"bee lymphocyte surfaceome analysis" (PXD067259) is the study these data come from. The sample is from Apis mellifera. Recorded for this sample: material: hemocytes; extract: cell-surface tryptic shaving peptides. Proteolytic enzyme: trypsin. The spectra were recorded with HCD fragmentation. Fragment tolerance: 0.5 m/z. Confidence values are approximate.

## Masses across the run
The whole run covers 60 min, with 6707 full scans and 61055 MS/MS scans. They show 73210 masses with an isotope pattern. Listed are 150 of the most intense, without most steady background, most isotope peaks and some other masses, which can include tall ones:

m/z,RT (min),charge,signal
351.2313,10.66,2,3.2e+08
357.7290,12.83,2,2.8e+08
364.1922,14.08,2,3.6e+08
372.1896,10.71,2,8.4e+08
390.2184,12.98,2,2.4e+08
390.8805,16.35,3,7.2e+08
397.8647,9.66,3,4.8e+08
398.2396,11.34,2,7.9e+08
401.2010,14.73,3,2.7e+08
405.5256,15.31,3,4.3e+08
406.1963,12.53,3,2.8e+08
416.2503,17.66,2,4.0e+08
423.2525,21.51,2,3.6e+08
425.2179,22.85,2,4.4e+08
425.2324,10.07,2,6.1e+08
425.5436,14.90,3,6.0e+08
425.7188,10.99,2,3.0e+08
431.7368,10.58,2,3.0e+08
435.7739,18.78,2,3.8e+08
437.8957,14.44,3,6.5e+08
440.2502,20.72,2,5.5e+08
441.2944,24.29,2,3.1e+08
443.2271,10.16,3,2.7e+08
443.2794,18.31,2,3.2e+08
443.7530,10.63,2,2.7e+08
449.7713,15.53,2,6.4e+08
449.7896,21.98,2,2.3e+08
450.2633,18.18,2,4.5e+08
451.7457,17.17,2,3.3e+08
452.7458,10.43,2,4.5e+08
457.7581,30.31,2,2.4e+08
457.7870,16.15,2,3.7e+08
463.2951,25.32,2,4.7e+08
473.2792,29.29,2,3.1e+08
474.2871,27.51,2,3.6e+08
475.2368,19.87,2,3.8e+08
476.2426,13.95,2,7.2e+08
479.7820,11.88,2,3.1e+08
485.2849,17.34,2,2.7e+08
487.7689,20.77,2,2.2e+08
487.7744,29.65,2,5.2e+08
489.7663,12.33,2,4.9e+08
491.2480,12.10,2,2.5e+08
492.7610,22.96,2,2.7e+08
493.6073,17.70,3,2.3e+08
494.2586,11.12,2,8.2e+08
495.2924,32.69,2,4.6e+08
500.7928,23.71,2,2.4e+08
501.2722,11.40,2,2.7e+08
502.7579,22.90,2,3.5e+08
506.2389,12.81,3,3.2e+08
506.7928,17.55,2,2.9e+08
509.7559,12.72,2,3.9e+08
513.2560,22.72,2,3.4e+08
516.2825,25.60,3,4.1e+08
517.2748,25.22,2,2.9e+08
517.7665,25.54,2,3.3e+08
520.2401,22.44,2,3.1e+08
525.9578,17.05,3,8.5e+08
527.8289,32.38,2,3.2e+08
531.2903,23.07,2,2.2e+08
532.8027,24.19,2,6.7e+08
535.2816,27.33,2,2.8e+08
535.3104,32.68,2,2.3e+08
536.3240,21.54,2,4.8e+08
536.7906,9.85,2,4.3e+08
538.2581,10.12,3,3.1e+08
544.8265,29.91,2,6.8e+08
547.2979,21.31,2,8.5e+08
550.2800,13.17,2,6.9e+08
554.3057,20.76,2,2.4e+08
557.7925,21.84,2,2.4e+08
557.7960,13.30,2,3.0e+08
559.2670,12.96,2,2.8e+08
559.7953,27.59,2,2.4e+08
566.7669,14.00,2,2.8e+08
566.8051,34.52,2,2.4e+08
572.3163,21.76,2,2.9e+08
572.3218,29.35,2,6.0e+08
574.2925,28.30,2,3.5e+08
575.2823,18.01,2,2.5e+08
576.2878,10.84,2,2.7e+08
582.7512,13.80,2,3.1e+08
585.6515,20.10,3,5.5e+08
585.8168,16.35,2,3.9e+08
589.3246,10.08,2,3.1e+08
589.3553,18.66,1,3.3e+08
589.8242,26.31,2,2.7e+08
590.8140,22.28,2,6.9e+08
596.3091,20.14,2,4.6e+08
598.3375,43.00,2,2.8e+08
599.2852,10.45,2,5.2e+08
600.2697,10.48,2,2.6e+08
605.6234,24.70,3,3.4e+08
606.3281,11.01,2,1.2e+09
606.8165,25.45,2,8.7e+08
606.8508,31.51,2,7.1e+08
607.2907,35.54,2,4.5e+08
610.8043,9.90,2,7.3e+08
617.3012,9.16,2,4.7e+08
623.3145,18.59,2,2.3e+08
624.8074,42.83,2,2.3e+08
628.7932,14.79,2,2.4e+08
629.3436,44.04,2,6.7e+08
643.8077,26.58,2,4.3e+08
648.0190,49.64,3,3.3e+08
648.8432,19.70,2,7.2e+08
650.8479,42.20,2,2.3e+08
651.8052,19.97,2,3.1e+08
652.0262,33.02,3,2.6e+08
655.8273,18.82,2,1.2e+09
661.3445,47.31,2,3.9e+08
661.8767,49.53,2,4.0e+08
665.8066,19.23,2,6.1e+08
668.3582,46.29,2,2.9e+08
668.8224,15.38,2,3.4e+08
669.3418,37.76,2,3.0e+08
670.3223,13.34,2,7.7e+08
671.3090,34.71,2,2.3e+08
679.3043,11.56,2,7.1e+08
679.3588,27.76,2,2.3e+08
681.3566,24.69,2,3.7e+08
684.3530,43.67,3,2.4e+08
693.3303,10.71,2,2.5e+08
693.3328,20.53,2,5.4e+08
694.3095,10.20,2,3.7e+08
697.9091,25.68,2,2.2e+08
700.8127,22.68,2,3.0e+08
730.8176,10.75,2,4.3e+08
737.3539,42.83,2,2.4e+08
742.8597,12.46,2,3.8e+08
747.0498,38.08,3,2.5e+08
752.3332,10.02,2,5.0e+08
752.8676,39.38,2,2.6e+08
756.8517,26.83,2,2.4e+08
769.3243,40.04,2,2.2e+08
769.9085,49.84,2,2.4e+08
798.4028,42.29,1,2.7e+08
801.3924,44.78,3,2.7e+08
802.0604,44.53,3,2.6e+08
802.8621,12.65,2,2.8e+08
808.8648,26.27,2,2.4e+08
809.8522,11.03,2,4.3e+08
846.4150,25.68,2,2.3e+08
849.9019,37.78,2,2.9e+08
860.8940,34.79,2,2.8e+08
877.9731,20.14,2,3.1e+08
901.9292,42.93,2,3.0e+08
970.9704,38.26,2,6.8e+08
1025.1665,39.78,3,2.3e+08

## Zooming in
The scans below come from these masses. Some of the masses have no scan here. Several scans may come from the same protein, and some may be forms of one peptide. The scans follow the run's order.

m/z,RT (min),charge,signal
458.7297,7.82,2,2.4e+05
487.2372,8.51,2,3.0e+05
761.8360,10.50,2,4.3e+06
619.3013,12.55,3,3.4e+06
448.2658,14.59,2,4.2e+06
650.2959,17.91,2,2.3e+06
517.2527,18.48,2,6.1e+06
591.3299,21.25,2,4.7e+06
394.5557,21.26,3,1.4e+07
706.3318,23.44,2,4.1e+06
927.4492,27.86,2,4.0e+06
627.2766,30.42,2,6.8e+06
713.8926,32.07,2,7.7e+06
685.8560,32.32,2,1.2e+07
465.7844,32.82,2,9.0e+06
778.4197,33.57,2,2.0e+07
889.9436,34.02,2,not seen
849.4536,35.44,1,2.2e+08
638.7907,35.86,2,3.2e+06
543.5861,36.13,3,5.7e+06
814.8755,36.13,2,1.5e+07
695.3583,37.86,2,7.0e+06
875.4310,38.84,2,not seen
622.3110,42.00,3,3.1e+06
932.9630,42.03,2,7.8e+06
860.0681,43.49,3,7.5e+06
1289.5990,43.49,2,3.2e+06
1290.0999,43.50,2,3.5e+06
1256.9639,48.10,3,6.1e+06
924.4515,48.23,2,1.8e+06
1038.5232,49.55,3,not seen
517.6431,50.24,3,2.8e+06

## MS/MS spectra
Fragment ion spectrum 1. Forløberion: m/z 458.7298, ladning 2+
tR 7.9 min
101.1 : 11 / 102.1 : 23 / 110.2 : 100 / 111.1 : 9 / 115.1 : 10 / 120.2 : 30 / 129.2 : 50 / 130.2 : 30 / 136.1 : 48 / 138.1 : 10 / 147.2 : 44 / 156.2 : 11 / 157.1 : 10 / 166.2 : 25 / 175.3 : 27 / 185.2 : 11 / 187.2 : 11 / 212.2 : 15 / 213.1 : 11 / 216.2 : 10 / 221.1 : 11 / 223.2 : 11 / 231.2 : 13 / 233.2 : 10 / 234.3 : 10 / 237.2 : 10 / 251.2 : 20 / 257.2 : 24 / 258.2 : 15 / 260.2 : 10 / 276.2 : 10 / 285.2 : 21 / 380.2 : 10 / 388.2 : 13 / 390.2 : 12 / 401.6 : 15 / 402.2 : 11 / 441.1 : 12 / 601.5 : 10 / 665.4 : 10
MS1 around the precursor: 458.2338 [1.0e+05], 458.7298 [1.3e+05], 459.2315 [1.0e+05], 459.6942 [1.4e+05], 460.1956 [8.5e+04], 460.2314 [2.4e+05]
Peptide: HFIENEK
Confidence in the match: 0.85
Lower-ranked matches: anything else 0.15
Source protein: Tudor and KH domain-containing protein homolog (551474, A0A7M7IIE4)
Peak identities:
129.2: y1-H2O
147.2: y1
120.2: F immonium
257.2: a2
285.2: b2
390.2: y3
380.2: b3-H2O
260.2: y4++
276.2: y2

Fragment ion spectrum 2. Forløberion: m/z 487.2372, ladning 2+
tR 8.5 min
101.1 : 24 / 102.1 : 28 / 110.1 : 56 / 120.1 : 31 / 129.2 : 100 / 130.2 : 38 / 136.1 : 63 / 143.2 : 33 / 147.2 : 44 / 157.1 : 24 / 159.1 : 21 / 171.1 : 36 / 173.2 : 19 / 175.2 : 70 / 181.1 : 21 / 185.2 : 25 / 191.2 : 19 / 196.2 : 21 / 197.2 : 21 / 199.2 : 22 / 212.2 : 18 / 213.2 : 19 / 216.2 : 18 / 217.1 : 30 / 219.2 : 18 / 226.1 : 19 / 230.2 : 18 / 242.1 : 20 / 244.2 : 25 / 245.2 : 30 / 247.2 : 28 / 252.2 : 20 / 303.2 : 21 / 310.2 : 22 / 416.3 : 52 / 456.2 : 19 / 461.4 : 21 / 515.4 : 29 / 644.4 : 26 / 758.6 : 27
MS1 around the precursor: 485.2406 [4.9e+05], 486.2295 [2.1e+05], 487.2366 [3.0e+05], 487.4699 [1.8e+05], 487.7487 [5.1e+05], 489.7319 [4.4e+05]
Peptide: unknown

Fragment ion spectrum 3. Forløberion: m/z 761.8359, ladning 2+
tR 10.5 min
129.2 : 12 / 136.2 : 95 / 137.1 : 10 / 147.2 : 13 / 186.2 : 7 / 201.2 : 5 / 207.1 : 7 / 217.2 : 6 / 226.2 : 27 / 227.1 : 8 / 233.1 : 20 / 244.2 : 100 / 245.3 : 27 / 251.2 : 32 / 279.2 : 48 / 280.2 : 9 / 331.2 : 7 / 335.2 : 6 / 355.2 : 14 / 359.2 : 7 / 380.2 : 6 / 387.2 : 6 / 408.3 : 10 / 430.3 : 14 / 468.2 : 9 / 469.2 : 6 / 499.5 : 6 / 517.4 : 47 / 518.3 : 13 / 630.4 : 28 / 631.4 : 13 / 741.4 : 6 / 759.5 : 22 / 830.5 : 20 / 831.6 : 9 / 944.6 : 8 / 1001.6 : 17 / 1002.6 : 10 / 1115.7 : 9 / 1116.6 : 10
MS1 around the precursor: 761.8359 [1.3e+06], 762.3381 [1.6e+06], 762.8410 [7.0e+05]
Peptide: YDENGNAEISGEPK
Confidence in the match: 0.99
Source protein: Succinyl-CoA:3-ketoacid-coenzyme A transferase (409157, A0A7M7TEV9)
Peak identities:
244.2: y2
279.2: b2
517.4: y5
251.2: a2
630.4: y6
226.2: y2-H2O
759.5: y7
830.5: y8
1001.6: y10
430.3: y4
355.2: y3-H2O
518.3: y5 M+1
631.4: y6 M+1
147.2: y1
129.2: y1-H2O
408.3: b3
1002.6: y10 M+1
831.6: y8 M+1
1115.7: y11
944.6: y9
380.2: a3
741.4: y7-H2O
499.5: y5-H2O

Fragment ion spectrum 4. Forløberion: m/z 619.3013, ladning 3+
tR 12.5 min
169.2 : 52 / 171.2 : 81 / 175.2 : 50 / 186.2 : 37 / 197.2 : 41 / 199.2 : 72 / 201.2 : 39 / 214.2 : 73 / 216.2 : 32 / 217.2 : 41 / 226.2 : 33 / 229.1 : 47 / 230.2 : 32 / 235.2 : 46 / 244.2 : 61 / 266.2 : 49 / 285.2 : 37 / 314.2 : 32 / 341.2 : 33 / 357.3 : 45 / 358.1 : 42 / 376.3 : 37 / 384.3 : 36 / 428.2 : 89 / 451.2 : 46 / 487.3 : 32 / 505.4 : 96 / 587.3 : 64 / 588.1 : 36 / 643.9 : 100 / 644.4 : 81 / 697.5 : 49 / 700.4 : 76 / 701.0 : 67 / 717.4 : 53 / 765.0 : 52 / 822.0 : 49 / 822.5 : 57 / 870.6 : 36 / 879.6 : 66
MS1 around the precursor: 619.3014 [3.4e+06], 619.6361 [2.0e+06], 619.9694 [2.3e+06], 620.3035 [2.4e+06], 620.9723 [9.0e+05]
Peptide: VNNEIINEGRPDESNR
Confidence in the match: 0.99
Source protein: Fasciclin-3 isoform X1 (LOC724243, A0A7M7MS10)
Peak identities:
643.9: y11++
505.4: y4
700.4: y12++
214.2: b2
587.3: y10++
717.4: y6
765.0: y13++
175.2: y1
822.0: y14++
376.3: y3
186.2: a2

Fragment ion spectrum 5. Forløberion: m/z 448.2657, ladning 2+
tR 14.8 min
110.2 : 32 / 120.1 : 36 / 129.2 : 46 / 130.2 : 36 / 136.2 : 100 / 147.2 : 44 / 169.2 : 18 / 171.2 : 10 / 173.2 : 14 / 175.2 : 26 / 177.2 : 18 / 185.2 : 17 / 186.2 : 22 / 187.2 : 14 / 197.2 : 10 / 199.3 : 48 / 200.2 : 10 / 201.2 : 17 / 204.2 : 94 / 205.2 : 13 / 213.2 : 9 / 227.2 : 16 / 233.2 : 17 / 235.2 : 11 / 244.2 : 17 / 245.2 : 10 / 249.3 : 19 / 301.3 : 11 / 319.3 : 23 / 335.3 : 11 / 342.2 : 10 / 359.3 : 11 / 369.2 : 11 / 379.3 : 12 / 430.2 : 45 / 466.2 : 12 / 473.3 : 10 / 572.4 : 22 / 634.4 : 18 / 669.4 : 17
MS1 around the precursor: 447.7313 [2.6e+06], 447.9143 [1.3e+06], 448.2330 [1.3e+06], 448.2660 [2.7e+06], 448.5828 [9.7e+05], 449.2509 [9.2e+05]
Peptide: LIPPVGDGK
Confidence in the match: 0.99
Source protein: Succinyl-CoA:3-ketoacid-coenzyme A transferase (409157, A0A7M7TEV9)
Peak identities:
204.2: y2
199.3: a2
129.2: y1-H2O
147.2: y1
319.3: y3
572.4: y6
186.2: y2-H2O
669.4: y7
227.2: b2
359.3: y4-NH3
335.3: y7++

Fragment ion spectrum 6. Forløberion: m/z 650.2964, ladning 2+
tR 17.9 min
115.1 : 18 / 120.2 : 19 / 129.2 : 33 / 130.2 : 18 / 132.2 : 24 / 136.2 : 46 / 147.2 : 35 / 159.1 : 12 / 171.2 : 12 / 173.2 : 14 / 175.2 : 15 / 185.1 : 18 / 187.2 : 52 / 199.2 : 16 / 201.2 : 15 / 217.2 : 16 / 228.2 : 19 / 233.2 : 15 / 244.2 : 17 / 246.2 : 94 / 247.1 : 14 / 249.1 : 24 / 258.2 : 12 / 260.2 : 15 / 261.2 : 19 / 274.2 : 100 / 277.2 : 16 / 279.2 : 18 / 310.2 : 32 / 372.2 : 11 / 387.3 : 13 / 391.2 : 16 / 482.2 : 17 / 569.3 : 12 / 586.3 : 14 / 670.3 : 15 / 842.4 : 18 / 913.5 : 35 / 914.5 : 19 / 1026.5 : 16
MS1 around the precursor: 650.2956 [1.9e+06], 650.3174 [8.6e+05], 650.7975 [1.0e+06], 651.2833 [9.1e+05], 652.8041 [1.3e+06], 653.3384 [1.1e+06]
Peptide: SWIAGDTSGDYK
Confidence in the match: 0.99
Source protein: Annexin (LOC412487, A0A7M7L4W3)
Peak identities:
274.2: b2
246.2: a2
136.2: Y immonium
913.5: y9
147.2: y1
129.2: y1-H2O
310.2: y2
914.5: y9 M+1
842.4: y8
482.2: y4
1026.5: y10
670.3: y6
387.3: b3
569.3: y5
159.1: W immonium

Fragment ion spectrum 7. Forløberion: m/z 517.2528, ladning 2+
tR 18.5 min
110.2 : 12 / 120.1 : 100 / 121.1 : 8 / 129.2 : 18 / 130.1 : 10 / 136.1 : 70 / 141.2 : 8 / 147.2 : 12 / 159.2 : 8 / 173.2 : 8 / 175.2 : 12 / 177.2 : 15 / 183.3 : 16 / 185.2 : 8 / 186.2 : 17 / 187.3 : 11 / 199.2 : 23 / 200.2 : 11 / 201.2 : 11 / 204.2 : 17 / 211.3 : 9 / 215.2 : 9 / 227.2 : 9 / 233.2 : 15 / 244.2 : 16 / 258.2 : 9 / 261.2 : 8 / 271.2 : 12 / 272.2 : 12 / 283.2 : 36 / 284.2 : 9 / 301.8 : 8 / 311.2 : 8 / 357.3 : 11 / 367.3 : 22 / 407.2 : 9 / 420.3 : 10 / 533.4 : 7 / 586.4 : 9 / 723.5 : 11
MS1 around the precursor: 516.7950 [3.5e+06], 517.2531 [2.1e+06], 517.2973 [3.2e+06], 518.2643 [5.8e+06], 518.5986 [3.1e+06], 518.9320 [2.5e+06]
Peptide: FYENLYGK
Confidence in the match: 0.95
Source protein: Annexin (LOC412487, A0A7M7L4W3)
Peak identities:
136.1: Y immonium
283.2: a2
367.3: y3
129.2: y1-H2O
204.2: y2
186.2: y2-H2O
147.2: y1
723.5: y6
311.2: b2

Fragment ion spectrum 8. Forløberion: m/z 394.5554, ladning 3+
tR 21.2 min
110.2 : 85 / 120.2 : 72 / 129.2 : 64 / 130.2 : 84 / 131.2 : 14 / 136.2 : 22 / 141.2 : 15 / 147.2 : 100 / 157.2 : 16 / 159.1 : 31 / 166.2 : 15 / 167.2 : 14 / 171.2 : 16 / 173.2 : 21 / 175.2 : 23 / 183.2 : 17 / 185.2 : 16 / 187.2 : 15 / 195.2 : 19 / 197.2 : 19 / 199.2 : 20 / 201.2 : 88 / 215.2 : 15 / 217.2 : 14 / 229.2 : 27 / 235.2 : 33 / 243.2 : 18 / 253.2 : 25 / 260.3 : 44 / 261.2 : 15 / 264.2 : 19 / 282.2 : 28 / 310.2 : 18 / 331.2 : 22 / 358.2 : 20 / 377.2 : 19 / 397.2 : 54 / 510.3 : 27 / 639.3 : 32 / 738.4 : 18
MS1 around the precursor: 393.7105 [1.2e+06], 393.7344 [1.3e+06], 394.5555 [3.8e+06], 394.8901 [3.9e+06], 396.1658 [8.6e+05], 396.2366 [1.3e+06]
Peptide: ISGHDIEVAIK
Confidence in the match: 0.98
Source protein: Annexin (LOC412487, A0A7M7L4W3)
Peak identities:
147.2: y1
201.2: b2
110.2: H immonium
129.2: y1-H2O
260.3: y2
510.3: b5
331.2: y3
173.2: a2
243.2: y2-NH3
183.2: b2-H2O
166.2: y3++

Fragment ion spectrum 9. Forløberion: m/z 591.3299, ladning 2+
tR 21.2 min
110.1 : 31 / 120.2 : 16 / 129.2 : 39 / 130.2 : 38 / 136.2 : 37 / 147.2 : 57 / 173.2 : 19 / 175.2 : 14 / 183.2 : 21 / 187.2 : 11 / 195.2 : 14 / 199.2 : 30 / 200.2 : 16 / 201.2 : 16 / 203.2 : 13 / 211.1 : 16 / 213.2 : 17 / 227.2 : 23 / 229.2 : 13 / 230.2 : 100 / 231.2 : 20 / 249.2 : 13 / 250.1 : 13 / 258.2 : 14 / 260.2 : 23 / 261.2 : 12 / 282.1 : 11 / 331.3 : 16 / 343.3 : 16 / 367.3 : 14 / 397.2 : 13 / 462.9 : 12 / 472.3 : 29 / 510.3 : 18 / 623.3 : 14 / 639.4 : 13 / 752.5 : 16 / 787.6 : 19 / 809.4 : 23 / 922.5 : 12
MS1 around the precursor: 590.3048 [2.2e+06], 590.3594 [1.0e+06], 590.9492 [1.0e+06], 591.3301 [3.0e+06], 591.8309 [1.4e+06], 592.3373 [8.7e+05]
The same neutral mass as scan 8, in a different charge state and at about the same time. Shared peaks include that scan's b2, b5, y1, y2 and y3.
Peptide: ISGHDIEVAIK
Confidence in the match: 0.99
Source protein: Annexin (LOC412487, A0A7M7L4W3)
Peak identities:
230.2: a3
147.2: y1
129.2: y1-H2O
110.1: H immonium
260.2: y2
183.2: b2-H2O
787.6: y7
173.2: a2
510.3: b5
201.2: b2
331.3: y3
752.5: b7
258.2: b3
367.3: a4
623.3: b6
462.9: y8++
922.5: b9

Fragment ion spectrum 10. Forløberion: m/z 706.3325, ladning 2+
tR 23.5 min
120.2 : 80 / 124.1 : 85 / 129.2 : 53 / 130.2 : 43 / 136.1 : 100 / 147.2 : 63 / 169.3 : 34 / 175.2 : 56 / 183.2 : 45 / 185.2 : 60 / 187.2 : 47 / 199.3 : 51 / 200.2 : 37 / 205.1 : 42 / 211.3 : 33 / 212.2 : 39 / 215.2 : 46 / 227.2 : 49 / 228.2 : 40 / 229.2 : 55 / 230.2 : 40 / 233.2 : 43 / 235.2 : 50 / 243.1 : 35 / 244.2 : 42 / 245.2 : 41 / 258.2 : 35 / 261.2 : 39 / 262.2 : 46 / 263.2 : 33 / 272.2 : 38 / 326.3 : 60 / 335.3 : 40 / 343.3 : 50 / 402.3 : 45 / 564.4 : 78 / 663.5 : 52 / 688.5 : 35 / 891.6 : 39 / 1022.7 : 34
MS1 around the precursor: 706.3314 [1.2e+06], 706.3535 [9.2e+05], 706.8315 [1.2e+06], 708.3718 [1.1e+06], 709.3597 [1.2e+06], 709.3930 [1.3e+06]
Peptide: GM(+15.99)GGAMDLVSAASTK
Confidence in the match: 0.98
Source protein: Succinyl-CoA:3-ketoacid-coenzyme A transferase (409157, A0A7M7TEV9)
Peak identities:
564.4: y6
147.2: y1
129.2: y1-H2O
663.5: y7
262.2: b3
205.1: b2
335.3: y3
891.6: y9
1022.7: y10

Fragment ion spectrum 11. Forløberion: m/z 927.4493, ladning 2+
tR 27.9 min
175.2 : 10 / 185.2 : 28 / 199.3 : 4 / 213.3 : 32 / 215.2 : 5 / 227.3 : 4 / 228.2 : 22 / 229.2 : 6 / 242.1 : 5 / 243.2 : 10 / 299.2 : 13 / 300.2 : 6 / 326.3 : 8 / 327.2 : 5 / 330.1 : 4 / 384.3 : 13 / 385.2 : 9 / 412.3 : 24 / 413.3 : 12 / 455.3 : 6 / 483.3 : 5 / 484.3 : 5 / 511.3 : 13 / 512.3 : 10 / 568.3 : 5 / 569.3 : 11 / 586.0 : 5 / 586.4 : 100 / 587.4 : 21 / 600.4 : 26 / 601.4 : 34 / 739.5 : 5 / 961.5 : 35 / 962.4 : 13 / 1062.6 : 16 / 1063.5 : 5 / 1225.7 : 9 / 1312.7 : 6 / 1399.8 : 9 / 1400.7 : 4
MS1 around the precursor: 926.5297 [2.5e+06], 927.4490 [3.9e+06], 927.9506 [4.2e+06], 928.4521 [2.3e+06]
Peptide: VIIESSYTPYDPNAER
Confidence in the match: 0.99
Source protein: Tudor and KH domain-containing protein homolog (551474, A0A7M7IIE4)
Peak identities:
586.4: y5
961.5: y8
601.4: a6
213.3: b2
185.2: a2
587.4: y5 M+1
1062.6: y9
962.4: y8 M+1
569.3: y5-NH3
175.2: y1
1225.7: y10
1399.8: y12
326.3: b3
1312.7: y11
455.3: b4
1063.5: y9 M+1
568.3: y5-H2O
1400.7: y12 M+1

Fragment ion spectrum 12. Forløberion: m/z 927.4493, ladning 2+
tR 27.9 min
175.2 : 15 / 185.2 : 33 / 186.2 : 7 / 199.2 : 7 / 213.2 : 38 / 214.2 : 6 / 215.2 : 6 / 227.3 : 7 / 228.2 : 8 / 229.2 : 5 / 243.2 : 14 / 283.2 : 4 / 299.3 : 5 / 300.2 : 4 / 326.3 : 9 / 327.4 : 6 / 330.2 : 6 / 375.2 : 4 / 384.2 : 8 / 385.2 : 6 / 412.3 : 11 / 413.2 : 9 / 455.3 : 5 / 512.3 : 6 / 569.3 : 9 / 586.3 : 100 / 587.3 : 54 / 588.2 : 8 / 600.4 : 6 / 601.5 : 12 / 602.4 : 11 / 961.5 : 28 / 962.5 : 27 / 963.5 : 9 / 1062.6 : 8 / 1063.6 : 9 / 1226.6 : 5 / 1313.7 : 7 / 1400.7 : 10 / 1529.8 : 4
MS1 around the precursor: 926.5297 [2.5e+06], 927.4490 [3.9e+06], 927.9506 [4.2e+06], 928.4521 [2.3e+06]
The same precursor as scan 11 and at about the same time. Shared peaks include scan 11's b2, b3, b4, y1, y5, y8 and y9.
Peptide: VIIESSYTPYDPNAER
Confidence in the match: 0.99
Source protein: Tudor and KH domain-containing protein homolog (551474, A0A7M7IIE4)
Peak identities:
586.3: y5
213.2: b2
185.2: a2
961.5: y8
175.2: y1
601.5: a6
569.3: y5-NH3
326.3: b3
1062.6: y9
455.3: b4
375.2: y3

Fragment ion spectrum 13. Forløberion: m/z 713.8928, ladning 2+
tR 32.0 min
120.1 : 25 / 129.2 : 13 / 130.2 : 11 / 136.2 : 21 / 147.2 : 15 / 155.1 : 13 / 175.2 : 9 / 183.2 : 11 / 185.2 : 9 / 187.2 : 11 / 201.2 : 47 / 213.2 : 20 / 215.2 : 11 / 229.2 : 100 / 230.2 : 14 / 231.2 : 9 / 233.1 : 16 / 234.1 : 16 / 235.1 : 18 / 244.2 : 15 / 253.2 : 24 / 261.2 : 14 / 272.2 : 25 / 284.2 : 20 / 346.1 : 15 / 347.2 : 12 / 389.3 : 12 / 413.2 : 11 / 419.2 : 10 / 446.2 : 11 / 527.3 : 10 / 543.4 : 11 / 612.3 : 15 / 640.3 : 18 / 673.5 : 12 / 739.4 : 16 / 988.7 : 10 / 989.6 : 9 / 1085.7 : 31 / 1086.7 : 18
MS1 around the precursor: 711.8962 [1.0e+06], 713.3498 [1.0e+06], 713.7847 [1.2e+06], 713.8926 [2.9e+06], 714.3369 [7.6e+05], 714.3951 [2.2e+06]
Peptide: VEIPGEEGGIVLSK
Confidence in the match: 0.99
Source protein: Fasciclin-3 isoform X1 (LOC724243, A0A7M7MS10)
Peak identities:
229.2: b2
201.2: a2
1085.7: y11
1086.7: y11 M+1
147.2: y1
129.2: y1-H2O
673.5: y7
543.4: y11++
446.2: y4
988.7: y10

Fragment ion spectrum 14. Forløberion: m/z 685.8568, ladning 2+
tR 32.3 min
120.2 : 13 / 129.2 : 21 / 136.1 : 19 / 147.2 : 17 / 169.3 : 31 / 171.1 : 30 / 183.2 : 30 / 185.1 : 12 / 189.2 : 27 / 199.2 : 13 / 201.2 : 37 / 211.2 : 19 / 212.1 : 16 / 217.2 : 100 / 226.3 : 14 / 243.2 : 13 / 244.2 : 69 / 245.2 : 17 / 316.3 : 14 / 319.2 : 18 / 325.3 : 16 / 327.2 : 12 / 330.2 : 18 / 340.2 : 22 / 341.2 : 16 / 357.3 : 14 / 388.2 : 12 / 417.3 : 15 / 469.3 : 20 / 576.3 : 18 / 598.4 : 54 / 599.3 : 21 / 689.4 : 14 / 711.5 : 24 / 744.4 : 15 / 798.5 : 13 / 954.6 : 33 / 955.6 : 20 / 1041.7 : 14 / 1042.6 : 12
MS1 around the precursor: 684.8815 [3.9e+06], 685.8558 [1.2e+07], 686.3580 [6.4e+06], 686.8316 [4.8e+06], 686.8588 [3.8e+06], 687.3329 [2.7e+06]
Peptide: TDISPLEEEIPK
Confidence in the match: 0.99
Source protein: Succinyl-CoA:3-ketoacid-coenzyme A transferase (409157, A0A7M7TEV9)
Peak identities:
217.2: b2
244.2: y2
598.4: y5-NH3
954.6: y8
189.2: a2
340.2: y3-NH3
129.2: y1-H2O
599.3: y5-NH3 M+1
955.6: y8 M+1
330.2: b3
147.2: y1
744.4: y6
417.3: b4
226.3: y2-H2O
357.3: y3
1041.7: y9
199.2: b2-H2O

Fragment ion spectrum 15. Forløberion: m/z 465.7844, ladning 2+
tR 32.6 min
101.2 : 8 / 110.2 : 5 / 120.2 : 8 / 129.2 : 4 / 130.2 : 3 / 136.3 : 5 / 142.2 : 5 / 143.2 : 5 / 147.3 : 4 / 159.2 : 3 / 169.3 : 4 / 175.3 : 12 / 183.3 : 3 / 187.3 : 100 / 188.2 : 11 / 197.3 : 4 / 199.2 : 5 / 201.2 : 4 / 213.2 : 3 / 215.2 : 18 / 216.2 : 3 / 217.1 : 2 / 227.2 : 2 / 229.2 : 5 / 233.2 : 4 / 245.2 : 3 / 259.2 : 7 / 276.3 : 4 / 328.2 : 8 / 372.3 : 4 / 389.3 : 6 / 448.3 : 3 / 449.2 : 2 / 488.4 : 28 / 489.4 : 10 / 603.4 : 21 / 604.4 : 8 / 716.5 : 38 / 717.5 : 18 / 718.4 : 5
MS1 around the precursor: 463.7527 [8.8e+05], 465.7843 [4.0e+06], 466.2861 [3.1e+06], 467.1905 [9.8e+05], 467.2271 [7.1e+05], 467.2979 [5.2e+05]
Peptide: TIIDVLTR
Confidence in the match: 0.99
Source protein: Annexin (LOC412487, A0A7M7L4W3)
Peak identities:
187.3: a2
716.5: y6
488.4: y4
603.4: y5
215.2: b2
717.5: y6 M+1
175.3: y1
489.4: y4 M+1
328.2: b3
604.4: y5 M+1
259.2: y2-NH3
389.3: y3
372.3: y3-NH3
276.3: y2
197.3: b2-H2O

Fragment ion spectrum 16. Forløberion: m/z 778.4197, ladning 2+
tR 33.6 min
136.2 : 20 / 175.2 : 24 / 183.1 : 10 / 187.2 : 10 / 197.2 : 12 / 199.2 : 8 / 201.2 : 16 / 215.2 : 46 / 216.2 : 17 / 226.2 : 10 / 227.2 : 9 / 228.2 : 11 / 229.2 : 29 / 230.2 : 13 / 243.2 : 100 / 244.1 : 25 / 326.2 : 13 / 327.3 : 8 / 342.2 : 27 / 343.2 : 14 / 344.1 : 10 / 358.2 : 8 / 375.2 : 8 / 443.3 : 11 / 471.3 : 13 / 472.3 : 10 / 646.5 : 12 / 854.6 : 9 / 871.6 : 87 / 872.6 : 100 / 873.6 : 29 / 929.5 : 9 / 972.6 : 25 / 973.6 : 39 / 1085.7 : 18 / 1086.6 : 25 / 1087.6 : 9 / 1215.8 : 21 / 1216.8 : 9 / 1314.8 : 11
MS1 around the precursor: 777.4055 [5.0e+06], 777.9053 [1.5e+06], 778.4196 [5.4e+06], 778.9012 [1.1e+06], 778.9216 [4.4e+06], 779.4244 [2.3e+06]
Peptide: LEVELTPQGTLAER
Confidence in the match: 0.99
Source protein: Succinyl-CoA:3-ketoacid-coenzyme A transferase (409157, A0A7M7TEV9)
Peak identities:
243.2: b2
871.6: y8
215.2: a2
342.2: b3
972.6: y9
175.2: y1
1085.7: y10
471.3: b4
646.5: y6
443.3: a4
854.6: y8-NH3
375.2: y3
358.2: y3-NH3

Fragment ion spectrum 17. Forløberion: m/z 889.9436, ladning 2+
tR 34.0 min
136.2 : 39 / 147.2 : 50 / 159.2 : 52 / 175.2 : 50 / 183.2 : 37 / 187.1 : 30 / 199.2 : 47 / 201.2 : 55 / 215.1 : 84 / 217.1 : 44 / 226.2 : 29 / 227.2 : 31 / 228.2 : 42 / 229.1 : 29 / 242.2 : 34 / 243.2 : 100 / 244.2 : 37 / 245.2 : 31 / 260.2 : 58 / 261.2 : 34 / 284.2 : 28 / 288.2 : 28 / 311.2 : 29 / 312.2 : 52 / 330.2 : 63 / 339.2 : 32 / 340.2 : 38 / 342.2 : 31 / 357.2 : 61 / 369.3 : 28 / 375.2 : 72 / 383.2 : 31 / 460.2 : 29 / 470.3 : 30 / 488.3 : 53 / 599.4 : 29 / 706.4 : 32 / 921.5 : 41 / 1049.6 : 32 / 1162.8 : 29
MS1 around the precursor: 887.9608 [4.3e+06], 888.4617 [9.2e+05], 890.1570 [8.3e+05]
Peptide: LESASELQNTSMIDLK
Confidence in the match: 0.99
Source protein: Tudor and KH domain-containing protein homolog (551474, A0A7M7IIE4)
Peak identities:
243.2: b2
215.1: a2
375.2: y3
330.2: b3
260.2: y2
488.3: y4
312.2: b3-H2O
147.2: y1
921.5: y8
242.2: y2-H2O
1049.6: y9
706.4: y6
383.2: b4-H2O
470.3: b5-H2O
599.4: b6-H2O
226.2: b2-NH3
1162.8: y10
460.2: a5

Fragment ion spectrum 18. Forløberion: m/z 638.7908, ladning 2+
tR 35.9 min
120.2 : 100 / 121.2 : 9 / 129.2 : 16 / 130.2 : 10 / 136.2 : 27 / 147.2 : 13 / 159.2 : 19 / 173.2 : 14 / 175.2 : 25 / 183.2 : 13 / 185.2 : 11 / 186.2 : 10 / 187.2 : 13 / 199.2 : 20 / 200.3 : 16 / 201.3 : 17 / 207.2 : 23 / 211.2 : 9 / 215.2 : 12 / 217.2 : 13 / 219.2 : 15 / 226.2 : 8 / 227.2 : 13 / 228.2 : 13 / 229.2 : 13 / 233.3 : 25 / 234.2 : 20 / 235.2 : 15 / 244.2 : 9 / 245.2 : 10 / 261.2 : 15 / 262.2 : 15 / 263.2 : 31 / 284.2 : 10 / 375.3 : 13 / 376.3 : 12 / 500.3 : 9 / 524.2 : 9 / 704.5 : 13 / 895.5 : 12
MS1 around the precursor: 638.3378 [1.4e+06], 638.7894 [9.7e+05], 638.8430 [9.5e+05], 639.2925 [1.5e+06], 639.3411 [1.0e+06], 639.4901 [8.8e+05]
Peptide: FSFNEQWYR
Confidence in the match: 0.95
Source protein: Tudor and KH domain-containing protein homolog (551474, A0A7M7IIE4)
Peak identities:
136.2: Y immonium
175.2: y1
207.2: a2
159.2: W immonium
217.2: b2-H2O
895.5: y6
524.2: y3

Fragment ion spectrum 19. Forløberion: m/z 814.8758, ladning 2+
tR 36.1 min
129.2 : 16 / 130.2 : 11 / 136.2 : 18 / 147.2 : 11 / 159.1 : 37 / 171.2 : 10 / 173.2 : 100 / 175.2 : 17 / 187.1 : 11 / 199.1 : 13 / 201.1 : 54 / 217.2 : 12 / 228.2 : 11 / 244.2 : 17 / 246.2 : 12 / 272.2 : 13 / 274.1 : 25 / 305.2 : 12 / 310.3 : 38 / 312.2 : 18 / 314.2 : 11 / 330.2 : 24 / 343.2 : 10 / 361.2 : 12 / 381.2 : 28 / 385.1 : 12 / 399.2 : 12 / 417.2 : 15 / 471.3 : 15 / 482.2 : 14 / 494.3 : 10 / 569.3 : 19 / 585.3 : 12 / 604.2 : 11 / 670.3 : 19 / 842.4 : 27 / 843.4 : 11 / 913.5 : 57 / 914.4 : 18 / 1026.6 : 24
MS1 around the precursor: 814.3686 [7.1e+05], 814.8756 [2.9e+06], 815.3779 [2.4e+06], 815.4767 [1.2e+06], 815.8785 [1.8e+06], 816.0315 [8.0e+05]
Compared with scan 6, this peptide measures about 329.16 Da heavier. Recurring here: scan 6's y1, y2, y4, y5, y6, y8, y9 and y10.
Peptide: SLESWIAGDTSGDYK
Confidence in the match: 0.99
Source protein: Annexin (LOC412487, A0A7M7L4W3)
Peak identities:
173.2: a2
913.5: y9
201.1: b2
310.3: y2
159.1: W immonium
842.4: y8
1026.6: y10
330.2: b3
670.3: y6
569.3: y5
312.2: b3-H2O
914.4: y9 M+1
136.2: Y immonium
129.2: y1-H2O
417.2: b4
482.2: y4
399.2: b4-H2O
585.3: b5-H2O
843.4: y8 M+1
147.2: y1

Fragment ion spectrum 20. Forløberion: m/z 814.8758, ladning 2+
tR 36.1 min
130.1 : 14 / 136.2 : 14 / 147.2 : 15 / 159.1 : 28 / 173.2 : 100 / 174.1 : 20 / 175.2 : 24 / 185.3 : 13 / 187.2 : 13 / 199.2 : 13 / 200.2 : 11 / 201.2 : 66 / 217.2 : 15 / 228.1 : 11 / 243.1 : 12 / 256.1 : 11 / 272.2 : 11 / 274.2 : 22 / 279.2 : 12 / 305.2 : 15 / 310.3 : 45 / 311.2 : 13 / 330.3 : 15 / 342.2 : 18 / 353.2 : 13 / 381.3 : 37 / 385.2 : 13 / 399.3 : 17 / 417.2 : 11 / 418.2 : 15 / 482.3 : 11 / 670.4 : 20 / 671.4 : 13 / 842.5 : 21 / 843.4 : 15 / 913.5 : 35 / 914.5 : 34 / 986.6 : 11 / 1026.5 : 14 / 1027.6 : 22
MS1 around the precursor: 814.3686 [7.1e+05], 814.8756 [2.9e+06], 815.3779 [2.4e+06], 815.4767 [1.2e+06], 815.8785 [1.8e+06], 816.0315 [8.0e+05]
The same precursor as scan 19 and at about the same time. Recurring here: that scan's b4, y1, y2, y4, y6, y8, y9 and y10.
Peptide: SLESWIAGDTSGDYK
Confidence in the match: 0.99
Source protein: Annexin (LOC412487, A0A7M7L4W3)
Peak identities:
173.2: a2
201.2: b2
310.3: y2
913.5: y9
159.1: W immonium
842.5: y8
670.4: y6
399.3: b4-H2O
330.3: b3
147.2: y1
843.4: y8 M+1
136.2: Y immonium
130.1: y1-NH3
1026.5: y10
482.3: y4
417.2: b4

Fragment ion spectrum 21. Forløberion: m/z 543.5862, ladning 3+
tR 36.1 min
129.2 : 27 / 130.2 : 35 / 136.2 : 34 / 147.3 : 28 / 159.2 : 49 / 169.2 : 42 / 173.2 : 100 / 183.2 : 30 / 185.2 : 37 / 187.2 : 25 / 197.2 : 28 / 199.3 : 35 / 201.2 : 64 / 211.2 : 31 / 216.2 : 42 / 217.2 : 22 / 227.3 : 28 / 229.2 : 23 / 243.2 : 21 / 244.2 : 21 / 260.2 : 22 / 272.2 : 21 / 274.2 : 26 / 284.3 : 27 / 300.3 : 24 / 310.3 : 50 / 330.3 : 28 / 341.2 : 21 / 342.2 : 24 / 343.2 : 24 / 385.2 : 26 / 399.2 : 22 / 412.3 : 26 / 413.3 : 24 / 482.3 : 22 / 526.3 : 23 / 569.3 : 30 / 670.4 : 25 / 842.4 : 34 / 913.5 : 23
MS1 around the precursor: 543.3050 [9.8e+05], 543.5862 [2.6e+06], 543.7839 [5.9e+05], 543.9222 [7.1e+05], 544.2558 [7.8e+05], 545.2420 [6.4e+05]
The same neutral mass as scan 19, at another charge and at about the same time. Recurring here: scan 19's b3, y1, y2, y4, y5, y6, y8 and y9.
Peptide: SLESWIAGDTSGDYK
Confidence in the match: 0.99
Source protein: Annexin (LOC412487, A0A7M7L4W3)
Peak identities:
173.2: a2
201.2: b2
310.3: y2
159.2: W immonium
842.4: y8
136.2: Y immonium
569.3: y5
183.2: b2-H2O
147.3: y1
330.3: b3
129.2: y1-H2O
670.4: y6
913.5: y9
399.2: b4-H2O
482.3: y4

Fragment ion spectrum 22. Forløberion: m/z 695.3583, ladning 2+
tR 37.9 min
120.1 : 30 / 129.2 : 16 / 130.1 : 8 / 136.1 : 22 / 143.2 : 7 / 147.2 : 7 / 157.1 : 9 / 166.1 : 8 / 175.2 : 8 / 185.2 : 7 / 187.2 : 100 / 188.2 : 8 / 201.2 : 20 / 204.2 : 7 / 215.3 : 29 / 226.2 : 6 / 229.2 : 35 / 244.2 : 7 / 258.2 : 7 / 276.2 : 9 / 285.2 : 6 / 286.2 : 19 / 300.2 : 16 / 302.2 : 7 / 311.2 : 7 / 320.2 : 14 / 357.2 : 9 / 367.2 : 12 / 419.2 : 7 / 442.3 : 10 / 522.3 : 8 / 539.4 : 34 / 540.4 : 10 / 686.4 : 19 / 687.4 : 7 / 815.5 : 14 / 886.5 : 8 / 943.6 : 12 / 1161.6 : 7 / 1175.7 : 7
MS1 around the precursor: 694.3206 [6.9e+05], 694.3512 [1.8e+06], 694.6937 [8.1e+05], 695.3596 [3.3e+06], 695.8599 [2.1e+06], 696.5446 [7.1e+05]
Compared with scan 7, the neutral mass is about 356.21 Da heavier. The peaks in common include that scan's y1, y2 and y3.
Peptide: TIAAFYENLYGK
Confidence in the match: 0.99
Source protein: Annexin (LOC412487, A0A7M7L4W3)
Peak identities:
187.2: a2
120.1: F immonium
215.3: b2
136.1: Y immonium
286.2: b3
686.4: precursor-H2O++
129.2: y1-H2O
367.2: y3
357.2: b4
886.5: y7
258.2: a3
147.2: y1
204.2: y2
1175.7: y10

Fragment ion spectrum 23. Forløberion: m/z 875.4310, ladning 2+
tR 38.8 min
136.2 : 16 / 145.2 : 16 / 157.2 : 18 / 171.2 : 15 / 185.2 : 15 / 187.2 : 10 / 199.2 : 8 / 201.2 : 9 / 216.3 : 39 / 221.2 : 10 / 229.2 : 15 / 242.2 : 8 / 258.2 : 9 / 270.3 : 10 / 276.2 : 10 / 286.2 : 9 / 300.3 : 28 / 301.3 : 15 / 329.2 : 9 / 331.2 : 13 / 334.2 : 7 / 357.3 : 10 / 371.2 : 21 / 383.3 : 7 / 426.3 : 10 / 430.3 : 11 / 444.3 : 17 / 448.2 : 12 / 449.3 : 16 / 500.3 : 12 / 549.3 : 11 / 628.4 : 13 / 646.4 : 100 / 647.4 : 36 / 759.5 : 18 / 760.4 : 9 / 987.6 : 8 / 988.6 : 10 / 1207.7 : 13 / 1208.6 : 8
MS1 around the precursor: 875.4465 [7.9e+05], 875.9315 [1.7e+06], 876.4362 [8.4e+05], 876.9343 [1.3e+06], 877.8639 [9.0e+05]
Peptide: unidentified

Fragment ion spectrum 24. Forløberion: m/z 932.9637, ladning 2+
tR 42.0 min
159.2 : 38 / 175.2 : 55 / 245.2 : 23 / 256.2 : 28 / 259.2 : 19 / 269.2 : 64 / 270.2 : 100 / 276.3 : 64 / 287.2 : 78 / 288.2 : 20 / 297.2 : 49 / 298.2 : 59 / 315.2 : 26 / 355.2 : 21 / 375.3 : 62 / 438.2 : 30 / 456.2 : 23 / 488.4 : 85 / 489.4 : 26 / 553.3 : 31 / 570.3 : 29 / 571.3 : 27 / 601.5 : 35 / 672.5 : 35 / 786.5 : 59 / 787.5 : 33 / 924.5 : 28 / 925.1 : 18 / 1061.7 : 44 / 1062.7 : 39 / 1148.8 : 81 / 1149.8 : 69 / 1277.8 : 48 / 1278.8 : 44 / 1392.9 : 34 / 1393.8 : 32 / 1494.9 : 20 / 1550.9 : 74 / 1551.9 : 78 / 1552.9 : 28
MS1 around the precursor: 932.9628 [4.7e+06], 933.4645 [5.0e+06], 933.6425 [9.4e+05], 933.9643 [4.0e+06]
Peptide: QWGTDESQFNAILVTR
Confidence in the match: 0.99
Source protein: Annexin (LOC412487, A0A7M7L4W3)
Peak identities:
488.4: y4
1148.8: y10
287.2: a2
1551.9: y14 M+1
1550.9: y14
1149.8: y10 M+1
276.3: y2
375.3: y3
298.2: b2-NH3
786.5: y7
175.2: y1
297.2: b2-H2O
1277.8: y11
1061.7: y9
1278.8: y11 M+1
159.2: W immonium
601.5: y5
672.5: y6
1392.9: y12
787.5: y7 M+1
1393.8: y12 M+1
570.3: b5-H2O
489.4: y4 M+1
315.2: b2
456.2: b4-NH3
355.2: b3-NH3
259.2: y2-NH3

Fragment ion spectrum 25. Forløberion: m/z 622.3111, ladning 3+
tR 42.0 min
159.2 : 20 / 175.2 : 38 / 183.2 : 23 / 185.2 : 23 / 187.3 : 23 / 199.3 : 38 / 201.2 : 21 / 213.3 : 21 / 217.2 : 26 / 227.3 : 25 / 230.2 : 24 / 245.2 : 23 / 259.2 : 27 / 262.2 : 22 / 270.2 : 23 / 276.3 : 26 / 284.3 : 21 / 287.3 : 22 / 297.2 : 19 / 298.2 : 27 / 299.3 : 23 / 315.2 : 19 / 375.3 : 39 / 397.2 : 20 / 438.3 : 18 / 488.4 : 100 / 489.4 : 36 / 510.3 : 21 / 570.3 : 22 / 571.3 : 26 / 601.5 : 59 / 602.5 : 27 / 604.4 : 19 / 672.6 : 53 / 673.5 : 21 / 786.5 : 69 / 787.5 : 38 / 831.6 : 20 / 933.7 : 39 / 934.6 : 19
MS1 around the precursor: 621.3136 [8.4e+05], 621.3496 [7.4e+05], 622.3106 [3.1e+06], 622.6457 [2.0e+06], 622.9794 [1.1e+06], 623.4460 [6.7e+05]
The same neutral mass as scan 24, at another charge and at about the same time. Shared peaks include that scan's b2, y1, y2, y3, y4, y5, y6 and y7.
Peptide: QWGTDESQFNAILVTR
Confidence in the match: 0.99
Source protein: Annexin (LOC412487, A0A7M7L4W3)
Peak identities:
488.4: y4
786.5: y7
601.5: y5
672.6: y6
375.3: y3
933.7: y8
175.2: y1
787.5: y7 M+1
489.4: y4 M+1
259.2: y2-NH3
298.2: b2-NH3
602.5: y5 M+1
276.3: y2
571.3: b5-NH3
570.3: b5-H2O
287.3: a2
673.5: y6 M+1
159.2: W immonium
934.6: y8 M+1
315.2: b2
297.2: b2-H2O

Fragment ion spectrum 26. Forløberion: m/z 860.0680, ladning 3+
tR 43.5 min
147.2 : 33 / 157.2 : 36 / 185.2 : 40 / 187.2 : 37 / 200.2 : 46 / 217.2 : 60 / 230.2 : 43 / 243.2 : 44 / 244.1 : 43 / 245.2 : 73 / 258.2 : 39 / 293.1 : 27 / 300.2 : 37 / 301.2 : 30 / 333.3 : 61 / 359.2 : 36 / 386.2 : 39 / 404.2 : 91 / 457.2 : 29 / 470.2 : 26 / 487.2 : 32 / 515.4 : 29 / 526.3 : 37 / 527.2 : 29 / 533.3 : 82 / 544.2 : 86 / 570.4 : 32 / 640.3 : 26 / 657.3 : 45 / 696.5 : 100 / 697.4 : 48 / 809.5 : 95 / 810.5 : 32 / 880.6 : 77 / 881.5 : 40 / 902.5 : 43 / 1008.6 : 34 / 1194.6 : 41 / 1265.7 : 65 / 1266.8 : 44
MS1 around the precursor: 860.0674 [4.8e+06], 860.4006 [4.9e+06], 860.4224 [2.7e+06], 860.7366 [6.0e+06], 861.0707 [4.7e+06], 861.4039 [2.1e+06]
Peptide: DENQGIDQTQAIADAQALYEAGEK
Confidence in the match: 0.99
Source protein: Annexin (LOC412487, A0A7M7L4W3)
Peak identities:
696.5: y6
809.5: y7
404.2: y4
544.2: b5
533.3: y5
880.6: y8
245.2: b2
1265.7: y12
333.3: y3
217.2: a2
697.4: y6 M+1
657.3: b6 or b12++
1266.8: y12 M+1
1194.6: y11
881.5: y8 M+1
359.2: b3
1008.6: y9
147.2: y1
810.5: y7 M+1
487.2: b4
515.4: y5-H2O
640.3: b6-NH3
470.2: b4-NH3

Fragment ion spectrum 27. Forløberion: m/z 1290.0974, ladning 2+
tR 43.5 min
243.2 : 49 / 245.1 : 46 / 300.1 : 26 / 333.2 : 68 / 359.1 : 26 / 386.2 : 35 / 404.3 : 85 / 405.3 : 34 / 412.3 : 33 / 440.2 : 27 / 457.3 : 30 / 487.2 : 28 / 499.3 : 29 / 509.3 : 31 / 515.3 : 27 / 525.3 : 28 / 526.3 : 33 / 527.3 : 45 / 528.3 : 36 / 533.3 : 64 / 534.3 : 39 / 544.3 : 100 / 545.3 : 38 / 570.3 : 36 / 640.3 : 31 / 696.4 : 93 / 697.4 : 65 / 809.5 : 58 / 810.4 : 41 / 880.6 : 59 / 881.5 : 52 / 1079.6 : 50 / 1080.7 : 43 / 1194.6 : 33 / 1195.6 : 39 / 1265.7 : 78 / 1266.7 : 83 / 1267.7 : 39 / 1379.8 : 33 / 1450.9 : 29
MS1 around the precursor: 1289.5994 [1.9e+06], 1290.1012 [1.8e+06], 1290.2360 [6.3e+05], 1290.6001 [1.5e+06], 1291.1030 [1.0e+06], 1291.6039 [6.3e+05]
Peptide: DENQGIDQTQAIADAQALYEAGEK with an M+1 precursor
Confidence in the match: 0.90
Lower-ranked matches: DENQGIDQTQAIADAQ(+0.98)ALYEAGEK 0.10
Source protein: Annexin (LOC412487, A0A7M7L4W3)
Peak identities for the first candidate:
544.3: b5
696.4: y6
404.3: y4
1265.7: y12
333.2: y3
533.3: y5
880.6: y8
809.5: y7
1079.6: y10
245.1: b2
527.3: b5-NH3
1080.7: y10 M+1
545.3: b5 M+1
526.3: b5-H2O
1194.6: y11
640.3: b6-NH3
487.2: b4
515.3: y5-H2O
359.1: b3

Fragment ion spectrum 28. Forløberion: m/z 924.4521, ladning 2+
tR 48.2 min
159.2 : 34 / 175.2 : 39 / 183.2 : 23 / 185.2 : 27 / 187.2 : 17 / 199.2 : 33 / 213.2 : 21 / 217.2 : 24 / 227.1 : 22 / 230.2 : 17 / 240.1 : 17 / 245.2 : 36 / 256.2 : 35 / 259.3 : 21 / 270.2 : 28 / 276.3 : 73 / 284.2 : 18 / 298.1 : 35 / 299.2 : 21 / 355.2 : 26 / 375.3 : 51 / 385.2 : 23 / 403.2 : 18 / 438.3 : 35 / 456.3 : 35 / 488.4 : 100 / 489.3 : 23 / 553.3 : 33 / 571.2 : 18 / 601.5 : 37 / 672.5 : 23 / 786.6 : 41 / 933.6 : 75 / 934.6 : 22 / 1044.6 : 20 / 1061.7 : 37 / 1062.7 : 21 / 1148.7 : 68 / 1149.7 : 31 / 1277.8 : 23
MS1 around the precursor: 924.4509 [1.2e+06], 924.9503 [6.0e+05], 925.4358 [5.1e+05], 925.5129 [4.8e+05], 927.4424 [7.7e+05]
Against scan 25, the neutral mass is about 17.02 Da lighter. Recurring here: scan 25's y1, y2, y3, y4, y5, y6, y7 and y8. Shifted by that mass: that scan's b2 to 298.1.
Peptide: (-17.03)-QWGTDESQFNAILVTR
Confidence in the match: 0.99
Source protein: Annexin (LOC412487, A0A7M7L4W3)
Peak identities:
488.4: y4
933.6: y8
276.3: y2
1148.7: y10
375.3: y3
786.6: y7
175.2: y1
1061.7: y9
601.5: y5
438.3: b4-H2O
456.3: b4
298.1: b2
159.2: W immonium
553.3: b5-H2O
1149.7: y10 M+1
270.2: a2
355.2: b3
1277.8: y11
489.3: y4 M+1
672.5: y6
934.6: y8 M+1
1062.7: y9 M+1
259.3: y2-NH3
1044.6: b9-H2O
571.2: b5

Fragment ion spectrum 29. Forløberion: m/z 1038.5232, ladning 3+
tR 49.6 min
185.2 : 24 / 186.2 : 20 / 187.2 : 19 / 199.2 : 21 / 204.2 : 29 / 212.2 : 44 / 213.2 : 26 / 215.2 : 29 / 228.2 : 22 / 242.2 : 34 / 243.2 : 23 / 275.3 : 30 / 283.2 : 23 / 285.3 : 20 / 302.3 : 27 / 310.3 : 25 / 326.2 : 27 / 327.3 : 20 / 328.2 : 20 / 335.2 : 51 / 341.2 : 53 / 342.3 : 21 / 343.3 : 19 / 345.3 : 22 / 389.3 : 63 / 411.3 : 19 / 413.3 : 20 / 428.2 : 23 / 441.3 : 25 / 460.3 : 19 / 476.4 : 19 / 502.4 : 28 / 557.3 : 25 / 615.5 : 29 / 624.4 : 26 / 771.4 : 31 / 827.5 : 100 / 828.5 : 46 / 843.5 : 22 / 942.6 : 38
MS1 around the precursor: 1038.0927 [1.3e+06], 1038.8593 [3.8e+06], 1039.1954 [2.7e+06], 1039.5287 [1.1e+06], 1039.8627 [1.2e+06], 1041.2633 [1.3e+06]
Peptide: ITLQSENGILGVGSFPNESEVDPDLINAGK
Confidence in the match: 0.90
Source protein: Succinyl-CoA:3-ketoacid-coenzyme A transferase (409157, A0A7M7TEV9)
Peak identities:
827.5: y8
389.3: y4
828.5: y8 M+1
942.6: y9
275.3: y3
215.2: b2
204.2: y2
615.5: y6
502.4: y5
310.3: b3-H2O
843.5: b8

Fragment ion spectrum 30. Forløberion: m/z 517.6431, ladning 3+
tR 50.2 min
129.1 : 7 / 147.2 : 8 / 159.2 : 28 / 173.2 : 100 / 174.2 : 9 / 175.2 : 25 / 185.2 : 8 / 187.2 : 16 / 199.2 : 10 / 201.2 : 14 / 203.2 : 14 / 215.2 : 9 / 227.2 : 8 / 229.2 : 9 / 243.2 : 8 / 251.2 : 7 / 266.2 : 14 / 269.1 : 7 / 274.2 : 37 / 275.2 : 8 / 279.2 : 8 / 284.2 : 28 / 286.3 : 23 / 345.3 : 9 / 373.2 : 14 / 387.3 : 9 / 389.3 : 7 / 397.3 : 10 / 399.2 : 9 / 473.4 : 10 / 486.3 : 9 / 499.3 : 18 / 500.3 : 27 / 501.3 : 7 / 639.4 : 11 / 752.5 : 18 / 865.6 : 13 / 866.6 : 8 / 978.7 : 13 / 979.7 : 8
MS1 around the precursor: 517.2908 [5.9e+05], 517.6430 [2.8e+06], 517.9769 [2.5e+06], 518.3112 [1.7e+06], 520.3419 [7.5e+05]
Peptide: not identified

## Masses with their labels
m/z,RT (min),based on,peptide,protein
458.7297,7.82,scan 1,HFIENEK,Tudor and KH domain-containing protein homolog (A0A7M7IIE4)
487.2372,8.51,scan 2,unknown,-
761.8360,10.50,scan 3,YDENGNAEISGEPK,Succinyl-CoA:3-ketoacid-coenzyme A transferase (A0A7M7TEV9)
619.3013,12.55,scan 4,VNNEIINEGRPDESNR,Fasciclin-3 isoform X1 (A0A7M7MS10)
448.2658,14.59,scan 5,LIPPVGDGK,Succinyl-CoA:3-ketoacid-coenzyme A transferase (A0A7M7TEV9)
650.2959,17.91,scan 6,SWIAGDTSGDYK,Annexin (A0A7M7L4W3)
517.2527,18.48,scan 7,FYENLYGK,Annexin (A0A7M7L4W3)
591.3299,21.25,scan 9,ISGHDIEVAIK,Annexin (A0A7M7L4W3)
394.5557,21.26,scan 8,ISGHDIEVAIK,Annexin (A0A7M7L4W3)
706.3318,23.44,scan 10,GM(+15.99)GGAMDLVSAASTK,Succinyl-CoA:3-ketoacid-coenzyme A transferase (A0A7M7TEV9)
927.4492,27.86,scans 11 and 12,VIIESSYTPYDPNAER,Tudor and KH domain-containing protein homolog (A0A7M7IIE4)
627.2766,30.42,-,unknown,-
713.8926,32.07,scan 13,VEIPGEEGGIVLSK,Fasciclin-3 isoform X1 (A0A7M7MS10)
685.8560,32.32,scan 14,TDISPLEEEIPK,Succinyl-CoA:3-ketoacid-coenzyme A transferase (A0A7M7TEV9)
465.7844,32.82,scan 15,TIIDVLTR,Annexin (A0A7M7L4W3)
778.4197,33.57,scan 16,LEVELTPQGTLAER,Succinyl-CoA:3-ketoacid-coenzyme A transferase (A0A7M7TEV9)
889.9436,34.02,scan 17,LESASELQNTSMIDLK,Tudor and KH domain-containing protein homolog (A0A7M7IIE4)
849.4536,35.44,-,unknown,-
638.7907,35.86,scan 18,FSFNEQWYR,Tudor and KH domain-containing protein homolog (A0A7M7IIE4)
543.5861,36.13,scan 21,SLESWIAGDTSGDYK,Annexin (A0A7M7L4W3)
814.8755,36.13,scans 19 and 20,SLESWIAGDTSGDYK,Annexin (A0A7M7L4W3)
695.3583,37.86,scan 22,TIAAFYENLYGK,Annexin (A0A7M7L4W3)
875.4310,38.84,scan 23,unknown,-
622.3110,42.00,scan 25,QWGTDESQFNAILVTR,Annexin (A0A7M7L4W3)
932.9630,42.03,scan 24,QWGTDESQFNAILVTR,Annexin (A0A7M7L4W3)
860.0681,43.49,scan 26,DENQGIDQTQAIADAQALYEAGEK,Annexin (A0A7M7L4W3)
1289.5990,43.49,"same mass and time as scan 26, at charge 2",DENQGIDQTQAIADAQALYEAGEK,Annexin (A0A7M7L4W3)
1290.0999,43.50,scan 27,DENQGIDQTQAIADAQALYEAGEK with an M+1 precursor,Annexin (A0A7M7L4W3)
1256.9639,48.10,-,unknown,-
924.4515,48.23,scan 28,(-17.03)-QWGTDESQFNAILVTR,Annexin (A0A7M7L4W3)
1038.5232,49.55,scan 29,ITLQSENGILGVGSFPNESEVDPDLINAGK,Succinyl-CoA:3-ketoacid-coenzyme A transferase (A0A7M7TEV9)
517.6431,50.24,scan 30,unknown,-

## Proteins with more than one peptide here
- Scans 1, 11, 12, 17 and 18: 4 peptides of Tudor and KH domain-containing protein homolog (551474, A0A7M7IIE4). These scans cover residues 157-172, 304-312, 490-505 and 546-552 of its 607 residues.
- Scans 3, 5, 10, 14, 16 and 29: 6 peptides of Succinyl-CoA:3-ketoacid-coenzyme A transferase (409157, A0A7M7TEV9). These scans cover residues 40-60, 150-163, 193-206, 356-385 and 439-453 of its 541 residues.
- Scans 4 and 13: 2 peptides of Fasciclin-3 isoform X1 (LOC724243, A0A7M7MS10). These scans cover residues 68-81 and 284-299 of its 572 residues.
- Scans 6, 7, 8, 9, 15, 19, 20, 21, 22, 24, 25, 26, 27 and 28: 8 peptides of Annexin (LOC412487, A0A7M7L4W3). These scans cover residues 43-50, 130-141, 168-207, 222-232 and 301-315 of its 324 residues.